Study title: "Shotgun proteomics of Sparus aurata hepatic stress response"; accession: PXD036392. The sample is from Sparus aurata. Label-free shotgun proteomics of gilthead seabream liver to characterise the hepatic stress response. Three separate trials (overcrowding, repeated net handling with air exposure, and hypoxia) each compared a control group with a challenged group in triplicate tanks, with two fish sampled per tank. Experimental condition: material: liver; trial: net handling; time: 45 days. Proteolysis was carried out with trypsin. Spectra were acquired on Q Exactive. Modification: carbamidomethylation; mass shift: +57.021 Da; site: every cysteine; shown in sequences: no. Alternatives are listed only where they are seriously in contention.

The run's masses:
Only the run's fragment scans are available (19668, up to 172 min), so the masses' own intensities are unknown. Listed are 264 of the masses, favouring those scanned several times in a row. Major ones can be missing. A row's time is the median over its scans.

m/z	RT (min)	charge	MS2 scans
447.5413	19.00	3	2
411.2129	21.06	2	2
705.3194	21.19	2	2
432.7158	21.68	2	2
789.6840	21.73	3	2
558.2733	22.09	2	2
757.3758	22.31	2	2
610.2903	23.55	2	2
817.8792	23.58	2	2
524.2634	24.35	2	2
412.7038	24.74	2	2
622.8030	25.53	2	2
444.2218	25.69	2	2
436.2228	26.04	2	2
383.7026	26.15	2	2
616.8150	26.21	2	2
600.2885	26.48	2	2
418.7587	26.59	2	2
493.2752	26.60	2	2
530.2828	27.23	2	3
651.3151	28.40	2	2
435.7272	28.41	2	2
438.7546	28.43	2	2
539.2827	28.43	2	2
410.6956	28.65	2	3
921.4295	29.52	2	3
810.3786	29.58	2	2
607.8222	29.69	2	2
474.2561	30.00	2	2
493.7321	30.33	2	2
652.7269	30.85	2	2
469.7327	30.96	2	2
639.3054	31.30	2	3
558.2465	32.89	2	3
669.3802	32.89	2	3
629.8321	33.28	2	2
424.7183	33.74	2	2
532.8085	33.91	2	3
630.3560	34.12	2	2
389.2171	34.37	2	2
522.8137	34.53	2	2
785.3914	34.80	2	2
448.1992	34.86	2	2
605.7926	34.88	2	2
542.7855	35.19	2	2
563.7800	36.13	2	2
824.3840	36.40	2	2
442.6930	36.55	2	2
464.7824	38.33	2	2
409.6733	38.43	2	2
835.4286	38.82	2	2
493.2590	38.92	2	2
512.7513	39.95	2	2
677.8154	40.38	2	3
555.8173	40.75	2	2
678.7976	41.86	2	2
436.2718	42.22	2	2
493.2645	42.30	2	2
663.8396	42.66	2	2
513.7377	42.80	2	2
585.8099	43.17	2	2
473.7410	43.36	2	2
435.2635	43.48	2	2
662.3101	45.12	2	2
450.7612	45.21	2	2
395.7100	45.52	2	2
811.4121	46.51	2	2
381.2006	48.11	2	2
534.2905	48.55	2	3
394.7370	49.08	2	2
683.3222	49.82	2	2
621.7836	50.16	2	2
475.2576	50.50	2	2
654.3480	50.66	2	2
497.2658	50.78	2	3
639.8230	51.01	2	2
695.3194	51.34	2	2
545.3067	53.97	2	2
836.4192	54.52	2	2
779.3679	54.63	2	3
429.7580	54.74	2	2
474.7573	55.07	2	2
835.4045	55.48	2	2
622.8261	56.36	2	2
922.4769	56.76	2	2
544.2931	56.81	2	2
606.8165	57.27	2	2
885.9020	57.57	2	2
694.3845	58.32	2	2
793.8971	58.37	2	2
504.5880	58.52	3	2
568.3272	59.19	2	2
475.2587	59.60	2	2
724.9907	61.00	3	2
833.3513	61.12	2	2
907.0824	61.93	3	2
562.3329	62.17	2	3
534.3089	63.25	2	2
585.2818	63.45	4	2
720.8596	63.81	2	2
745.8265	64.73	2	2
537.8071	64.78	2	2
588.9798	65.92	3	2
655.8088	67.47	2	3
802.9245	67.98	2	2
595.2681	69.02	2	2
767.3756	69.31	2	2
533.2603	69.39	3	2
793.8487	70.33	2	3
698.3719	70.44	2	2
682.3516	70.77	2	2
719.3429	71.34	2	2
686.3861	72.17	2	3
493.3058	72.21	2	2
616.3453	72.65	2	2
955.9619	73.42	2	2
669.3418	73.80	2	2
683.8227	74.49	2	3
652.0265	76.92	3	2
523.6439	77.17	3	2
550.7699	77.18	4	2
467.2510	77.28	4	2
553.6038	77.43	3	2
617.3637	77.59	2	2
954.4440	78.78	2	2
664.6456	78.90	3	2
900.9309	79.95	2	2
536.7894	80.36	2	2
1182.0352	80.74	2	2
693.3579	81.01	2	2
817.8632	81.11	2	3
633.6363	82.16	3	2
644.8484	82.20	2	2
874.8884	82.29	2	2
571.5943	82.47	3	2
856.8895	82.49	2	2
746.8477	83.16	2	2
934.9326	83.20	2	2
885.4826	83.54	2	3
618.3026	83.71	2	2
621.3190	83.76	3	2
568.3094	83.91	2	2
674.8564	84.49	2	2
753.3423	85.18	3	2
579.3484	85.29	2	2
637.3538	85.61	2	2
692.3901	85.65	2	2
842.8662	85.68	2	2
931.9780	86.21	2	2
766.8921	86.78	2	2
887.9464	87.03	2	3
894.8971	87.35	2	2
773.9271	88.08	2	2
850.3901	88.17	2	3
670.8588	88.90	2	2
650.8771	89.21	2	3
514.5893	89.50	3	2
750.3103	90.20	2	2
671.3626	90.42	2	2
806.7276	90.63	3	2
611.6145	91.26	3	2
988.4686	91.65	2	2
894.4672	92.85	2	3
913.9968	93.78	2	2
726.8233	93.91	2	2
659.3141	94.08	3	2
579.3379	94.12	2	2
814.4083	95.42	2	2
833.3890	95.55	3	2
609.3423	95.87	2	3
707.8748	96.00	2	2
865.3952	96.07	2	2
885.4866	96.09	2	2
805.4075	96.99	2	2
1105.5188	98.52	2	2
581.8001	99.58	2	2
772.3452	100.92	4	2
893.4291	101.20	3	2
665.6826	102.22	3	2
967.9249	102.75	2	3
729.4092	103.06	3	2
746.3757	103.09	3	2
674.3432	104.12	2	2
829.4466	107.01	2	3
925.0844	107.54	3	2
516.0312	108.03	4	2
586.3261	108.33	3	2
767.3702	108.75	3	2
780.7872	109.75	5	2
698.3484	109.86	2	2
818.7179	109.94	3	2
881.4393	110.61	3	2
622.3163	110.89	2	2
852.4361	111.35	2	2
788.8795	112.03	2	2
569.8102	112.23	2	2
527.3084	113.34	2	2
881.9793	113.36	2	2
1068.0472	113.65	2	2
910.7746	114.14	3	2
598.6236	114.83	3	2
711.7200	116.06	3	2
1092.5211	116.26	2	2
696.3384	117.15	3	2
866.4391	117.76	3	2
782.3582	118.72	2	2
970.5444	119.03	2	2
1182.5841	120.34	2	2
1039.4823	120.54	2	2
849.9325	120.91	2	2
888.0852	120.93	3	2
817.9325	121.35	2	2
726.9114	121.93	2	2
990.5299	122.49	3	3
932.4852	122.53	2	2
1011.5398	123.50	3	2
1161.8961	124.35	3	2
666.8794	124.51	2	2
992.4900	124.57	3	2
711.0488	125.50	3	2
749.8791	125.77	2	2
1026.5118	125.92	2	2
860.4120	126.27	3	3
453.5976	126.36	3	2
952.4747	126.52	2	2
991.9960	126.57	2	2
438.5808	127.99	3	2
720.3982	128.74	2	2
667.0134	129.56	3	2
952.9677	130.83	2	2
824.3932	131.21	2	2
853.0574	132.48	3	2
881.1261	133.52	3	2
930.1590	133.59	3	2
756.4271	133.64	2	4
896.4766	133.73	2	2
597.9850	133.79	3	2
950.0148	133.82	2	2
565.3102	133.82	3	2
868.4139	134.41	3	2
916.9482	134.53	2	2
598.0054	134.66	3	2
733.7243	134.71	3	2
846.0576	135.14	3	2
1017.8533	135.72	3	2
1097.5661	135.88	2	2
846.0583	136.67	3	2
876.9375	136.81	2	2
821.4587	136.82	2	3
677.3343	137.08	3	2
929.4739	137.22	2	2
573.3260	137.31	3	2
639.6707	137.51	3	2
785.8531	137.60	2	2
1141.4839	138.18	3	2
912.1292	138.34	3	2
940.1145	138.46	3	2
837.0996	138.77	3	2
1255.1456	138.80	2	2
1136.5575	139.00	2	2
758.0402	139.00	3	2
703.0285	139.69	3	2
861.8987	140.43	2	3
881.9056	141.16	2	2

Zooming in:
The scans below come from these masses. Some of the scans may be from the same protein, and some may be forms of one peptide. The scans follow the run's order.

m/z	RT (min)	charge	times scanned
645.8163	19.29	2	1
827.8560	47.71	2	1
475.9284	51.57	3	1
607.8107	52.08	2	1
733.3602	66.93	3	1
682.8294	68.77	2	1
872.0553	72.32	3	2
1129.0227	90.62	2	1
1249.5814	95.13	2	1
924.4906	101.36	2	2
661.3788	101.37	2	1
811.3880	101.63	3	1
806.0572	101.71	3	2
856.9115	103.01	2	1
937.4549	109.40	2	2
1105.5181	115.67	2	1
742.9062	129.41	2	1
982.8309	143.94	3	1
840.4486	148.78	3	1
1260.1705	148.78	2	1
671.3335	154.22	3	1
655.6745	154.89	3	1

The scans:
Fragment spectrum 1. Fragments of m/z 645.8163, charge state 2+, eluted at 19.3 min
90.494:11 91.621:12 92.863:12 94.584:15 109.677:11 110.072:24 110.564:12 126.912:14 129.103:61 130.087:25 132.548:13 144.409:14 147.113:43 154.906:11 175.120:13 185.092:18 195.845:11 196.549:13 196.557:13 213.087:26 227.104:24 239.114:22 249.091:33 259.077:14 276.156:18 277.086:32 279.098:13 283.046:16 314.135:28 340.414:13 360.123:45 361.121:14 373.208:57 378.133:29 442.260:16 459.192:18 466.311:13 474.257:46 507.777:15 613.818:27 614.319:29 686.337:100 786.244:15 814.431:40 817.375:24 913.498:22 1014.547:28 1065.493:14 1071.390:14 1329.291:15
Peak labels: y(1)-H2O at 129.103; y(1)-NH3 at 130.087; y(1) at 147.113; b(2)-CH4SO at 213.087; PE internal at 227.104; a(2) at 249.091; b(2)-H2O at 259.077; y(2) at 276.156; b(2) at 277.086; b(3)-CH4SO at 314.135; b(3)-H2O at 360.123; y(3) at 373.208; b(3) at 378.133; b(4)-H2O at 459.192; y(4) at 474.257; y(9)(2+) at 507.777; precursor-CH4SO(2+) at 613.818; precursor-CH4SO(2+) iso1 at 614.319; y(6) at 686.337; y(7) at 814.431; b(7) at 817.375; y(8) at 913.498; y(9) at 1014.547
Assignment: M(+15.99)ETVKPDTPEK
Probability: 99%
Source protein: Eukaryotic translation initiation factor 5 (EIF5, A0A671WIA6)

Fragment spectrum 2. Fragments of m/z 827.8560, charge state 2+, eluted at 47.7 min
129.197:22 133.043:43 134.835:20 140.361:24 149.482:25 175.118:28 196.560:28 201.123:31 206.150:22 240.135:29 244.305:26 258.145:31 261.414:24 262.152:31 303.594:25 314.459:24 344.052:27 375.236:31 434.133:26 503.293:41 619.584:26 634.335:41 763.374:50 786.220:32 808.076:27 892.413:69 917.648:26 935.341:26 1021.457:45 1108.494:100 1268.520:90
Peak labels: C(cam) immonium at 133.043; y(1) at 175.118; b(2) at 201.123; b(3)-H2O at 240.135; b(3) at 258.145; y(2) at 262.152; y(3) at 375.236; SGEC internal at 434.133; y(4) at 503.293; y(5) at 634.335; y(6) at 763.374; y(7) at 892.413; y(8) at 1021.457; y(9) at 1108.494; y(10) at 1268.520
Assignment: LSGECSEEEMQLSR
Probability: 75%
Runners-up: none of these, probability 25%
Source protein: a variant or close relative of Carboxylesterase type B domain-containing protein (A0A671U713), if the peptide is right

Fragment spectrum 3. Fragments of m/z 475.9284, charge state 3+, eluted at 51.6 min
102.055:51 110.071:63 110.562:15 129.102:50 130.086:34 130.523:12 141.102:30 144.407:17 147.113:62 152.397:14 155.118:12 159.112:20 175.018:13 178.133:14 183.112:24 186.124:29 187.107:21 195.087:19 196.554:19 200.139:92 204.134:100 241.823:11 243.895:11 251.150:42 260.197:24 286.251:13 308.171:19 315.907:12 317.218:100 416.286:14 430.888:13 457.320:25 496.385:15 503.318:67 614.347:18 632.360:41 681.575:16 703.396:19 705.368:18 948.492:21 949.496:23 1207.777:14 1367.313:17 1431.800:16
Peak labels: E immonium at 102.055; H immonium at 110.071; y(1)-H2O at 129.102; y(1)-NH3 at 130.086; y(1) at 147.113; y(3)(2+) at 159.112; y(2)-H2O at 186.124; y(2)-NH3 at 187.107; HG internal at 195.087; a(2) at 200.139; y(2) at 204.134; LH internal at 251.150; y(6)-NH3(2+) at 308.171; y(3) at 317.218; y(4) at 416.286; y(5) at 503.318; y(6)-H2O at 614.347; y(6) at 632.360; y(7) at 703.396; b(7)-H2O at 705.368; y(10) at 948.492; y(10) iso1 at 949.496
Assignment: NILHGSTAESVLGK
Probability: 99%
Source protein: Microsomal triglyceride transfer protein (MTTP, A0A671WSY9)

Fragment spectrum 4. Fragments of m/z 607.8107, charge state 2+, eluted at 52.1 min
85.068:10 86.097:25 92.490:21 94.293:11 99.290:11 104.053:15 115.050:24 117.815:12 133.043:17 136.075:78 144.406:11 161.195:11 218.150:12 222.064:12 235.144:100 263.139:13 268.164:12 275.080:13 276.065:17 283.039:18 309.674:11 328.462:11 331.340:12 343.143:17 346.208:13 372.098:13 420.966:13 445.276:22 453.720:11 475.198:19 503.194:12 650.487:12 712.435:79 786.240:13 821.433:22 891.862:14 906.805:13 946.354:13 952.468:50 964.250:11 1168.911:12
Peak labels: L/I immonium at 86.097; b(2) at 115.050; C(cam) immonium at 133.043; y(2) at 218.150; PAV internal at 268.164; b(3) at 275.080; y(3) at 346.208; b(4)-H2O at 372.098; y(4) at 445.276; a(5) at 475.198; b(5) at 503.194; y(7) at 712.435
Assignment: GGCDLPAVVQAK
Probability: 99%
Source protein: Microsomal triglyceride transfer protein (MTTP, A0A671WSY9)

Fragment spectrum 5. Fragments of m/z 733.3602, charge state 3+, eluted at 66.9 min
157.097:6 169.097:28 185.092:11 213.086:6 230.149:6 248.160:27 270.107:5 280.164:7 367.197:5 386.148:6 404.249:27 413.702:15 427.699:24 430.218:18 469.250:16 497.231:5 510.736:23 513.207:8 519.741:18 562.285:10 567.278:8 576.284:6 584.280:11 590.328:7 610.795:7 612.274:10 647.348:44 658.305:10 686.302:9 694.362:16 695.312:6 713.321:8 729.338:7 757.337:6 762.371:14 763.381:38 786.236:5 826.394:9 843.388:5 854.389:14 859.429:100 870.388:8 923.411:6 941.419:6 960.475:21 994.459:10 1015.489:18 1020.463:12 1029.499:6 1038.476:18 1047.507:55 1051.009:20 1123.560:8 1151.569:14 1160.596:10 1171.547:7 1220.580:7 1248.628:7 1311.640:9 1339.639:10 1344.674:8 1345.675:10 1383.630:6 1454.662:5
Peak labels: GV internal at 157.097; b(2) at 169.097; PS internal at 185.092; PD internal at 213.086; y(2)-H2O at 230.149; y(2) at 248.160; PDG internal at 270.107; PQC internal at 386.148; y(4) at 404.249; b(8)(2+) at 427.699; y(8)(2+) at 430.218; b(5) at 469.250; b(10)-H2O(2+) at 510.736; PDGWG internal at 513.207; b(10)(2+) at 519.741; b(11)-H2O(2+) at 567.278; b(11)(2+) at 576.284; y(5) at 590.328; b(12)-H2O(2+) at 610.795; PDGWGV internal at 612.274; y(6) at 647.348; b(7) at 694.362; y(7) at 762.371; a(8) at 826.394; b(8) at 854.389; y(8) at 859.429; y(9) at 960.475; y(19)(2+) at 1015.489; b(10)-H2O at 1020.463; y(10)-H2O at 1029.499; b(10) at 1038.476; y(10) at 1047.507; y(20)(2+) at 1051.009; a(11) at 1123.560; b(11) at 1151.569; y(11) at 1160.596; b(12)-H2O at 1220.580; a(13) at 1311.640; b(13) at 1339.639; y(13) at 1344.674; y(13) iso1 at 1345.675
Assignment: PASGRPQCPSLSTPDGWGVTK
Probability: 99%
Source protein: a variant or close relative of Betaine homocysteine methyltransferase (BHMT, Q1KMD2)

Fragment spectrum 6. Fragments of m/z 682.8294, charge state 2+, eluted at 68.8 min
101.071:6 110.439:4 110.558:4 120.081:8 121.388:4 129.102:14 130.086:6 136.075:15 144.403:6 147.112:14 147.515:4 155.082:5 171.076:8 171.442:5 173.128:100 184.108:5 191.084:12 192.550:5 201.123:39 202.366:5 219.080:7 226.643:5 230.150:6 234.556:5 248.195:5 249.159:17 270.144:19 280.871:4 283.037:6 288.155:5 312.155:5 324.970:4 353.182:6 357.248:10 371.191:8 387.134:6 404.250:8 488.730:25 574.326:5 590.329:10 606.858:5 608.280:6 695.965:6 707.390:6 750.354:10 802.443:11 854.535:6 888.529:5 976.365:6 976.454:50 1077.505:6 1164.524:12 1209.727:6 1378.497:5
Peak labels: y(1)-H2O at 129.102; y(1)-NH3 at 130.086; y(1) at 147.112; a(2) at 173.128; b(2) at 201.123; y(2)-H2O at 230.150; b(3)-H2O at 270.144; b(3) at 288.155; b(4)-H2O at 371.191; PEC internal at 387.134; y(4) at 404.250; y(8)(2+) at 488.730; y(5) at 590.329; y(6) at 750.354; y(8) at 976.454; y(9) at 1077.505; y(10) at 1164.524
Assignment: SLSTPECWGVTK
Probability: 99%
Source protein: Betaine homocysteine methyltransferase (BHMT, Q1KMD2)

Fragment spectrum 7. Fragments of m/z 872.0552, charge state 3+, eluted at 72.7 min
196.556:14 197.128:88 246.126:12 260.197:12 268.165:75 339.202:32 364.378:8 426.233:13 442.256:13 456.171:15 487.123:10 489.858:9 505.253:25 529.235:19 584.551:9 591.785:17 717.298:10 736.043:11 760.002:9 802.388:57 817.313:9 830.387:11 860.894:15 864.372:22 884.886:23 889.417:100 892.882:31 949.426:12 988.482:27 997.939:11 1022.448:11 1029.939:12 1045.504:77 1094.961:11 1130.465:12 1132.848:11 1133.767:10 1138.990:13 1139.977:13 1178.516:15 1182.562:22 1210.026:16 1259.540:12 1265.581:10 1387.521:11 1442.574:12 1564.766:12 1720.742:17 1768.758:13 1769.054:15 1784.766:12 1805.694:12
Peak labels: b(2) at 197.128; b(3) at 268.165; b(4) at 339.202; b(5) at 426.233; y(4) at 505.253; y(11)(2+) at 591.785; b(7) at 717.298; y(7) at 802.388; b(8) at 830.387; y(16)(2+) at 864.372; y(8) at 889.417; y(17)(2+) at 892.882; y(18)(2+) at 949.426; y(9) at 988.482; y(10) at 1045.504; y(20)(2+) at 1094.961; y(11) at 1182.562; y(17) at 1784.766
Assignment: PVAASMCIGPEGDM(+15.99)HGVSPAECAVR
Probability: 65%
Runners-up: PVAASMCIGP(+15.99)EGDMHGVSPAECAVR, probability 35%
Source protein: Betaine homocysteine methyltransferase (BHMT, Q1KMD2)

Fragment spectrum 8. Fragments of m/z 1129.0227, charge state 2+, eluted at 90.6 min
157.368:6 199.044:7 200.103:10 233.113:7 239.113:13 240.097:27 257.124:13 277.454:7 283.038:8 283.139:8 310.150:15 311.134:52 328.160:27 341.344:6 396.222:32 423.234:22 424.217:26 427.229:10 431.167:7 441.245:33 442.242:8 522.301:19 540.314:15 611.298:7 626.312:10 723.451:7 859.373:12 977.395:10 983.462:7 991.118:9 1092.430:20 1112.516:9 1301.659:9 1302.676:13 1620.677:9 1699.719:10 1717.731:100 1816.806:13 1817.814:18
Peak labels: QA internal at 200.103; b(2)-H2O at 239.113; b(2)-NH3 at 240.097; b(2) at 257.124; PGQ internal at 283.139; b(3)-H2O at 310.150; b(3)-NH3 at 311.134; b(3) at 328.160; b(4)-H2O at 423.234; b(4)-NH3 at 424.217; b(4) at 441.245; b(5)-H2O at 522.301; b(5) at 540.314; y(6) at 626.312; y(15)(2+) at 859.373; y(9) at 983.462; y(10) at 1112.516; y(14) at 1620.677; y(15)-H2O at 1699.719; y(15) at 1717.731; y(16) at 1816.806; y(16) iso1 at 1817.814
Assignment: QQAIVPGQCYELEDGTSSFK
Probability: 90%
Source protein: Heterogeneous nuclear ribonucleoprotein L (HNRNPL, A0A671URG9)

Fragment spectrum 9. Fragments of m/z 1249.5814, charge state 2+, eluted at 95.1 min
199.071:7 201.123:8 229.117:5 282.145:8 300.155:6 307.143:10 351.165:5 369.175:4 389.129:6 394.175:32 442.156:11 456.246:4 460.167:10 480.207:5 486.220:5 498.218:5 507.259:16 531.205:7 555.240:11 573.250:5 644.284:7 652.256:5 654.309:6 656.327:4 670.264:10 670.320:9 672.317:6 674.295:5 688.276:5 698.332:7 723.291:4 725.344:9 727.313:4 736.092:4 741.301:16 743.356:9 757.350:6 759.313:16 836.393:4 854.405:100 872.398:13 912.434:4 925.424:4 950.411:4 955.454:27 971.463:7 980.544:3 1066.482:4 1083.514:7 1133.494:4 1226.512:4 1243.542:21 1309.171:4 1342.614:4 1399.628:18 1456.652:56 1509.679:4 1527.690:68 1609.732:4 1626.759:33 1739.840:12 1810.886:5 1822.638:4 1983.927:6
Peak labels: a(2) at 201.123; b(2) at 229.117; b(3)-H2O at 282.145; b(3) at 300.155; y(2) at 307.143; b(4)-H2O at 369.175; SEGD internal at 389.129; y(3) at 394.175; b(5)-H2O at 498.218; y(4) at 507.259; b(6)-H2O at 555.240; b(6) at 573.250; b(7)-H2O at 670.264; y(5) at 670.320; b(7) at 688.276; b(8)-H2O at 741.301; y(6) at 757.350; b(8) at 759.313; y(7)-H2O at 836.393; y(7) at 854.405; b(9) at 872.398; y(8) at 955.454; b(10) at 971.463; y(9)-NH3 at 1066.482; y(9) at 1083.514; y(10)-NH3 at 1226.512; y(10) at 1243.542; y(11) at 1342.614; y(12) at 1399.628; y(13) at 1456.652; y(14)-H2O at 1509.679; y(14) at 1527.690; y(15)-NH3 at 1609.732; y(15) at 1626.759; y(16) at 1739.840; y(17) at 1810.886
Assignment: EVASEGDALVAGGVCQTPSYLSCK
Probability: 99%
Source protein: Betaine homocysteine methyltransferase (BHMT, Q1KMD2)

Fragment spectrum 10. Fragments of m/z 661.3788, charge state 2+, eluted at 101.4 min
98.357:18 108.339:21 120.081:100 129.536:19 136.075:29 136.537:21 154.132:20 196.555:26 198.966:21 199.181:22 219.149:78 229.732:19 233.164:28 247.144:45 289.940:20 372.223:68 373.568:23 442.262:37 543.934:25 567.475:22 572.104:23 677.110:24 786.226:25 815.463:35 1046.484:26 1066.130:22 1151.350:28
Peak labels: F immonium at 120.081; a(2) at 219.149; b(2) at 247.144; y(3) at 372.223; y(7) at 815.463
Assignment: FVFLTQTLPQK
Probability: 90%
Source protein: Carboxylesterase type B domain-containing protein (A0A671U713)

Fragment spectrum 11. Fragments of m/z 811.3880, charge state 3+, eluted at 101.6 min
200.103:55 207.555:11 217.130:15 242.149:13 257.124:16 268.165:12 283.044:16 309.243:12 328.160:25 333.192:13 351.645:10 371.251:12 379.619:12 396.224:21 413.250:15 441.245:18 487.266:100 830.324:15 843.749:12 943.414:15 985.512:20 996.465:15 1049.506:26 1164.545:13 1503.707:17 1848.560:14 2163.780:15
Peak labels: b(3) at 200.103; GAQ internal at 257.124; b(4) at 328.160; a(5) at 413.250; b(5) at 441.245; y(9)-CH4SO at 985.512; y(17)(2+) at 996.465; y(9) at 1049.506; y(10) at 1164.545
Assignment: AGAQIIGVNCHFDPM(+15.99)TCVQAVK
Probability: 60%
Runners-up: none of these, probability 40%
Source protein: Betaine homocysteine methyltransferase (BHMT, Q1KMD2), if the peptide is right

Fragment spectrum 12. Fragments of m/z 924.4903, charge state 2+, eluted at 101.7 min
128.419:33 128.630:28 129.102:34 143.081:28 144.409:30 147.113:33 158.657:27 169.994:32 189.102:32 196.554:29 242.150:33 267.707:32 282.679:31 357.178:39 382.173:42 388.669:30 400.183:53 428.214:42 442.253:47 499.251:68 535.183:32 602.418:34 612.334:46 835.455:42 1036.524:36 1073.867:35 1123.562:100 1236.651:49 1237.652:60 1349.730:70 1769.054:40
Peak labels: y(1)-H2O at 129.102; b(2) at 143.081; y(1) at 147.113; AADV internal at 357.178; b(5)-H2O at 382.173; b(5) at 400.183; b(6) at 499.251; b(7) at 612.334; y(7) at 835.455; y(9) at 1036.524; y(10) at 1123.562; y(11) at 1236.651; y(11) iso1 at 1237.652; y(12) at 1349.730
Assignment: AAAADVILSSNPSYIEVK
Probability: 90%
Source protein: Microsomal triglyceride transfer protein (MTTP, A0A671WSY9)

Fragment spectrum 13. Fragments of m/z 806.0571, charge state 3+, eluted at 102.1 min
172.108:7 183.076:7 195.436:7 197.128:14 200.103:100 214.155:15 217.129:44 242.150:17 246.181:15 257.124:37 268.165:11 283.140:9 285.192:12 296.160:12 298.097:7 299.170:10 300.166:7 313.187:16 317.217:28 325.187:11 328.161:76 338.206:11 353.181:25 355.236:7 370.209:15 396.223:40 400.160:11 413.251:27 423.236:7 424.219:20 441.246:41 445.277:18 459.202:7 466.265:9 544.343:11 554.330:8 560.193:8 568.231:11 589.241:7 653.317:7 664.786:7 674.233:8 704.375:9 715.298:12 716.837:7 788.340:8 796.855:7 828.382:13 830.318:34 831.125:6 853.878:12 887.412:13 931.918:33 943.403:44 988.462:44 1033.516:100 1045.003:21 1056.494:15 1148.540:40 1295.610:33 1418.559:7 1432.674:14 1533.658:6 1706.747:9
Peak labels: a(3) at 172.108; b(3) at 200.103; QI-CO internal at 214.155; QI internal at 242.150; y(2) at 246.181; GAQ internal at 257.124; CH internal at 298.097; VQA internal at 299.170; a(4) at 300.166; AQI internal at 313.187; y(3) at 317.217; b(4) at 328.161; QII internal at 355.236; GAQI internal at 370.209; HFD internal at 400.160; a(5) at 413.251; b(5)-H2O at 423.236; b(5)-NH3 at 424.219; b(5) at 441.246; y(4) at 445.277; CVQA internal at 459.202; y(5) at 544.343; b(6) at 554.330; CHFD internal at 560.193; y(6) at 704.375; y(12)(2+) at 716.837; y(13)-NH3(2+) at 788.340; y(13)(2+) at 796.855; y(14)(2+) at 853.878; y(16)(2+) at 931.918; y(17)(2+) at 988.462; y(9) at 1033.516; y(18)(2+) at 1045.003; y(10) at 1148.540; y(11) at 1295.610; y(12) at 1432.674; y(14) at 1706.747
Assignment: AGAQIIGVNCHFDPMTCVQAVK
Probability: 99%
Source protein: Betaine homocysteine methyltransferase (BHMT, Q1KMD2)

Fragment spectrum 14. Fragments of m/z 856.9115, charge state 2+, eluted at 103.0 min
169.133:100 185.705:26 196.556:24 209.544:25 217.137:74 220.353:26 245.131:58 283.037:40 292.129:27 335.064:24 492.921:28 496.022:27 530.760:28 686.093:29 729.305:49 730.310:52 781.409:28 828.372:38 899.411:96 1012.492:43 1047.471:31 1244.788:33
Peak labels: a(2) at 217.137; b(2) at 245.131; y(5) at 729.305; y(6) at 828.372; y(7) at 899.411; y(8) at 1012.492
Assignment: LMVDGNAIAVYQCMK
Probability: 90%
Source protein: Glyceraldehyde-3-phosphate dehydrogenase (GAPDHS, A0A671WFH9)

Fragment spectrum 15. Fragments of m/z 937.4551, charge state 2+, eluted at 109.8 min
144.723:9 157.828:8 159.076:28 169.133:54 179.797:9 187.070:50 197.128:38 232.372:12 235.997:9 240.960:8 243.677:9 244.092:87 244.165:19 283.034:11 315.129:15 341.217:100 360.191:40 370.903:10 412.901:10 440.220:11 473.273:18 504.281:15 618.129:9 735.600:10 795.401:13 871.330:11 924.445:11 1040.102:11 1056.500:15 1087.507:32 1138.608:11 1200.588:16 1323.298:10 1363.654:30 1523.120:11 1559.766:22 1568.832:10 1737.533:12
Peak labels: a(2) at 159.076; PV-CO internal at 169.133; b(2) at 187.070; PV internal at 197.128; b(3) at 244.092; y(2) at 244.165; b(4) at 315.129; y(3) at 341.217; PVY internal at 360.191; YLY internal at 440.220; PVYL internal at 473.273; y(4) at 504.281; y(6) at 795.401; y(7) at 924.445; y(8) at 1087.507; y(9) at 1200.588; y(10) at 1363.654; y(12) at 1559.766
Assignment: DAGAPVYLYEYQYPPK
Probability: 99%
Source protein: Carboxylesterase type B domain-containing protein (A0A671U713)

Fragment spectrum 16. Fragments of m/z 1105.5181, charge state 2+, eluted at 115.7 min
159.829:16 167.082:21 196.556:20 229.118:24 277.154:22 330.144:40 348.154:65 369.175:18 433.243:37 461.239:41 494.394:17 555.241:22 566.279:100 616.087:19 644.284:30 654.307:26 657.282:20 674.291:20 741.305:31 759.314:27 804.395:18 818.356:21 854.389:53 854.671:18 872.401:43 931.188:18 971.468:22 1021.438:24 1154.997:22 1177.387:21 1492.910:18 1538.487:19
Relative to scan 9, this peptide measures about 288.13 Da lighter. Shared peaks include scan 9's b(2), b(8), b(9) and b(10). Shifted by that mass: scan 9's y(7) to 566.279 (y(5) here).
Peak labels: b(2) at 229.118; PSY-H2O internal at 330.144; PSY internal at 348.154; b(4)-H2O at 369.175; PSYL internal at 461.239; b(6)-H2O at 555.241; y(5) at 566.279; b(8)-H2O at 741.305; b(8) at 759.314; b(9)-H2O at 854.389; b(9) at 872.401; b(10) at 971.468
Assignment: EVASEGDALVAGGVCQTPSYLS
Probability: 60%
Runners-up: none of these, probability 40%
Source protein: Betaine homocysteine methyltransferase (BHMT, Q1KMD2), if the peptide is right

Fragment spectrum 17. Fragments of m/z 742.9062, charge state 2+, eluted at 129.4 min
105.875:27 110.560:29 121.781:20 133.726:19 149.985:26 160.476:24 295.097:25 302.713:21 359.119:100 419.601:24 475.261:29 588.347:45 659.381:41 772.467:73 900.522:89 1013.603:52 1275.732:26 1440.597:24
Peak labels: b(3) at 359.119; y(4) at 475.261; y(5) at 588.347; y(6) at 659.381; y(7) at 772.467; y(8) at 900.522; y(9) at 1013.603
Assignment: DDQLIQLAISNVR
Probability: 99%
Source protein: Microsomal triglyceride transfer protein (MTTP, A0A671WSY9)

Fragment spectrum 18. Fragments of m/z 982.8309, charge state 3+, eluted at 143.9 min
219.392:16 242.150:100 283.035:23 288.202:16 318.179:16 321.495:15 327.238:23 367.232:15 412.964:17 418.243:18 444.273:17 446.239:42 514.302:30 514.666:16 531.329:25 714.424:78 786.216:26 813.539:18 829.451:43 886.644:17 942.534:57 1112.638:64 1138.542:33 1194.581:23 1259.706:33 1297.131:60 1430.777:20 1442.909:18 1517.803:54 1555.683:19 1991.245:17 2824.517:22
Peak labels: b(3) at 242.150; y(2) at 288.202; LGF internal at 318.179; y(6) at 714.424; y(7) at 829.451; y(8) at 942.534; y(10) at 1112.638; y(22)(2+) at 1194.581; y(11) at 1259.706; y(13) at 1430.777; y(14) at 1517.803
Assignment: LGALGFLSTGDEHMSGNFGLLDQVQALR
Probability: 90%
Source protein: Carboxylesterase type B domain-containing protein (A0A671U713)

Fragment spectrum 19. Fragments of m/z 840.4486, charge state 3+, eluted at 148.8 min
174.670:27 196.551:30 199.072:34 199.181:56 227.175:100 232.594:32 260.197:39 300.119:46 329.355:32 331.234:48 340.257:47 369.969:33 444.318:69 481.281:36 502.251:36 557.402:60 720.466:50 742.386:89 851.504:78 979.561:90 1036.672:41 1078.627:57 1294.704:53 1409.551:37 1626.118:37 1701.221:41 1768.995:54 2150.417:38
Peak labels: a(2) at 199.181; b(2) at 227.175; y(2) at 260.197; PDS internal at 300.119; y(3) at 331.234; b(3) at 340.257; y(4) at 444.318; y(5) at 557.402; y(6) at 720.466; y(7) at 851.504; y(8) at 979.561; y(9) at 1078.627; y(11) at 1294.704
Assignment: LILAGPDSTEVESEVQMYLLALK
Probability: 99%
Source protein: Microsomal triglyceride transfer protein (MTTP, A0A671WSY9)

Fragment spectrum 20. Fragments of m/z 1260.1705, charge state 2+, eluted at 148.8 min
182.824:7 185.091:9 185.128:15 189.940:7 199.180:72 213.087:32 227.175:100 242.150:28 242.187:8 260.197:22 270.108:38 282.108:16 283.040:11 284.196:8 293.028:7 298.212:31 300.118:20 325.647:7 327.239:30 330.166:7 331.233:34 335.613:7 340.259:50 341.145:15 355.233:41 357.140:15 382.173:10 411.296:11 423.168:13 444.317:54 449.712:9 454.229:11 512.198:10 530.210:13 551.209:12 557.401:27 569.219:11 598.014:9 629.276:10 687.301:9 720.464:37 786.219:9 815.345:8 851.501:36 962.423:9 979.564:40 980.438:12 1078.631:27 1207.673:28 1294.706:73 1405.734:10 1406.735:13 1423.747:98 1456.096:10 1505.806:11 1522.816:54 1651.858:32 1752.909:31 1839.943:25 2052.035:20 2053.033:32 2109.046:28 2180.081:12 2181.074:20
The same neutral mass as scan 19, in a different charge state and at about the same time. Recurring here: scan 19's y(3), y(4), y(5), y(6), y(7), y(8), y(9) and y(11).
Peak labels: PD-CO internal at 185.091; LA internal at 185.128; a(2) at 199.180; PD internal at 213.087; b(2) at 227.175; LAG internal at 242.150; y(2)-H2O at 242.187; y(2) at 260.197; GPD internal at 270.108; PDS-H2O internal at 282.108; ILA internal at 298.212; PDS internal at 300.118; TEV internal at 330.166; y(3) at 331.233; b(3) at 340.259; AGPD internal at 341.145; ILAG internal at 355.233; GPDS internal at 357.140; b(4) at 411.296; QMY internal at 423.168; y(4) at 444.317; PDSTE internal at 530.210; y(5) at 557.401; PDSTEV internal at 629.276; y(6) at 720.464; y(7) at 851.501; y(8) at 979.564; y(9) at 1078.631; y(10) at 1207.673; y(11) at 1294.706; y(12)-H2O at 1405.734; y(12)-H2O iso1 at 1406.735; y(12) at 1423.747; y(13) at 1522.816; y(14) at 1651.858; y(15) at 1752.909; y(16) at 1839.943; y(18) at 2052.035; y(18) iso1 at 2053.033; y(19) at 2109.046; y(20) at 2180.081; y(20) iso1 at 2181.074
Assignment: LILAGPDSTEVESEVQMYLLALK
Probability: 99%
Source protein: Microsomal triglyceride transfer protein (MTTP, A0A671WSY9)

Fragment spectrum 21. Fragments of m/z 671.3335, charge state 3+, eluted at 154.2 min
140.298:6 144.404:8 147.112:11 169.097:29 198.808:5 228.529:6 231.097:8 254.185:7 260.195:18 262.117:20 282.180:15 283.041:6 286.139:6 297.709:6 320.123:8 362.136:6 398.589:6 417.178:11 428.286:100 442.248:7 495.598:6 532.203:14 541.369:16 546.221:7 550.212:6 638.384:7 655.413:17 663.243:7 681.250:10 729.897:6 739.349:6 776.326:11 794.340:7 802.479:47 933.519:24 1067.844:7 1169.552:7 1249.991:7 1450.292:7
Peak labels: y(1) at 147.112; PA internal at 169.097; TE internal at 231.097; y(2) at 260.195; FN internal at 262.117; IPA internal at 282.180; LGD internal at 286.139; b(3) at 320.123; TEM internal at 362.136; MLGD internal at 417.178; y(4) at 428.286; b(5)-H2O at 532.203; y(5) at 541.369; b(5) at 550.212; y(6)-NH3 at 638.384; y(6) at 655.413; b(6)-H2O at 663.243; b(6) at 681.250; b(7)-H2O at 776.326; b(7) at 794.340; y(7) at 802.479; y(8) at 933.519
Assignment: DGFTEMLGDLMFNIPAIK
Probability: 99%
Source protein: Carboxylesterase type B domain-containing protein (A0A671U713)

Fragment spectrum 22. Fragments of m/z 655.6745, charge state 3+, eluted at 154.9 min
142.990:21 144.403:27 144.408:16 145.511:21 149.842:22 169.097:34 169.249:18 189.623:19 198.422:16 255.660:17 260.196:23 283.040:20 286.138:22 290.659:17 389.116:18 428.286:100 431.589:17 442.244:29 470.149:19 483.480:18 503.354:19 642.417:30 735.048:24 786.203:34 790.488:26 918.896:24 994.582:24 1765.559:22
Peak labels: y(2) at 260.196; b(3) at 286.138; y(4) at 428.286; y(6) at 642.417
Assignment: DGLTEMLGDLMFTIPAIK
Probability: 60%
Runners-up: none of these, probability 40%
Source protein: Carboxylesterase type B domain-containing protein (A0A671U713), if the peptide is right

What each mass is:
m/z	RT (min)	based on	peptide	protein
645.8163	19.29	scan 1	M(+15.99)ETVKPDTPEK	EIF5
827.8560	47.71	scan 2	LSGECSEEEMQLSR (uncertain)	a variant or close relative of Carboxylesterase type B domain-containing protein (A0A671U713), if the peptide is right
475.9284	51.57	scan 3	NILHGSTAESVLGK	MTTP
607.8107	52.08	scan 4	GGCDLPAVVQAK	MTTP
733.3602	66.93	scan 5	PASGRPQCPSLSTPDGWGVTK	a variant or close relative of BHMT
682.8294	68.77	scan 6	SLSTPECWGVTK	BHMT
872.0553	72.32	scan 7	PVAASMCIGPEGDM(+15.99)HGVSPAECAVR (site uncertain)	BHMT
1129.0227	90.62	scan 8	QQAIVPGQCYELEDGTSSFK	HNRNPL
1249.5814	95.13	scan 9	EVASEGDALVAGGVCQTPSYLSCK	BHMT
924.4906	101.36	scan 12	AAAADVILSSNPSYIEVK	MTTP
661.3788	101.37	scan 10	FVFLTQTLPQK	Carboxylesterase type B domain-containing protein (A0A671U713)
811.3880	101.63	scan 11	AGAQIIGVNCHFDPM(+15.99)TCVQAVK (uncertain)	BHMT, if the peptide is right
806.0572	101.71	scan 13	AGAQIIGVNCHFDPMTCVQAVK	BHMT
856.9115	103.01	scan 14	LMVDGNAIAVYQCMK	GAPDHS
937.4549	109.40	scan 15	DAGAPVYLYEYQYPPK	Carboxylesterase type B domain-containing protein (A0A671U713)
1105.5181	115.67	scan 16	EVASEGDALVAGGVCQTPSYLS (uncertain)	BHMT, if the peptide is right
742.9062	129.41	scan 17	DDQLIQLAISNVR	MTTP
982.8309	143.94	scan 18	LGALGFLSTGDEHMSGNFGLLDQVQALR	Carboxylesterase type B domain-containing protein (A0A671U713)
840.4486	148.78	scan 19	LILAGPDSTEVESEVQMYLLALK	MTTP
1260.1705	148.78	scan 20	LILAGPDSTEVESEVQMYLLALK	MTTP
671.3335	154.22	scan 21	DGFTEMLGDLMFNIPAIK	Carboxylesterase type B domain-containing protein (A0A671U713)
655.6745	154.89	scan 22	DGLTEMLGDLMFTIPAIK (uncertain)	Carboxylesterase type B domain-containing protein (A0A671U713), if the peptide is right

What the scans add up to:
- Scans 3, 4, 12, 17, 19 and 20: 5 peptides of Microsomal triglyceride transfer protein (MTTP, A0A671WSY9). These scans cover residues 82-94, 106-119, 449-460, 462-484 and 547-564 of its 893 residues.
- Scans 5, 6, 7, 9 and 13: 5 peptides of Betaine homocysteine methyltransferase (BHMT, Q1KMD2) or of its close relatives. Scans 11 and 16 may belong here too.
- Scans 10, 15, 18 and 21: 4 peptides of Carboxylesterase type B domain-containing protein (A0A671U713). These scans cover residues 37-64, 815-832, 839-854 and 954-964 of its 976 residues. Scans 2 and 22 may belong here too.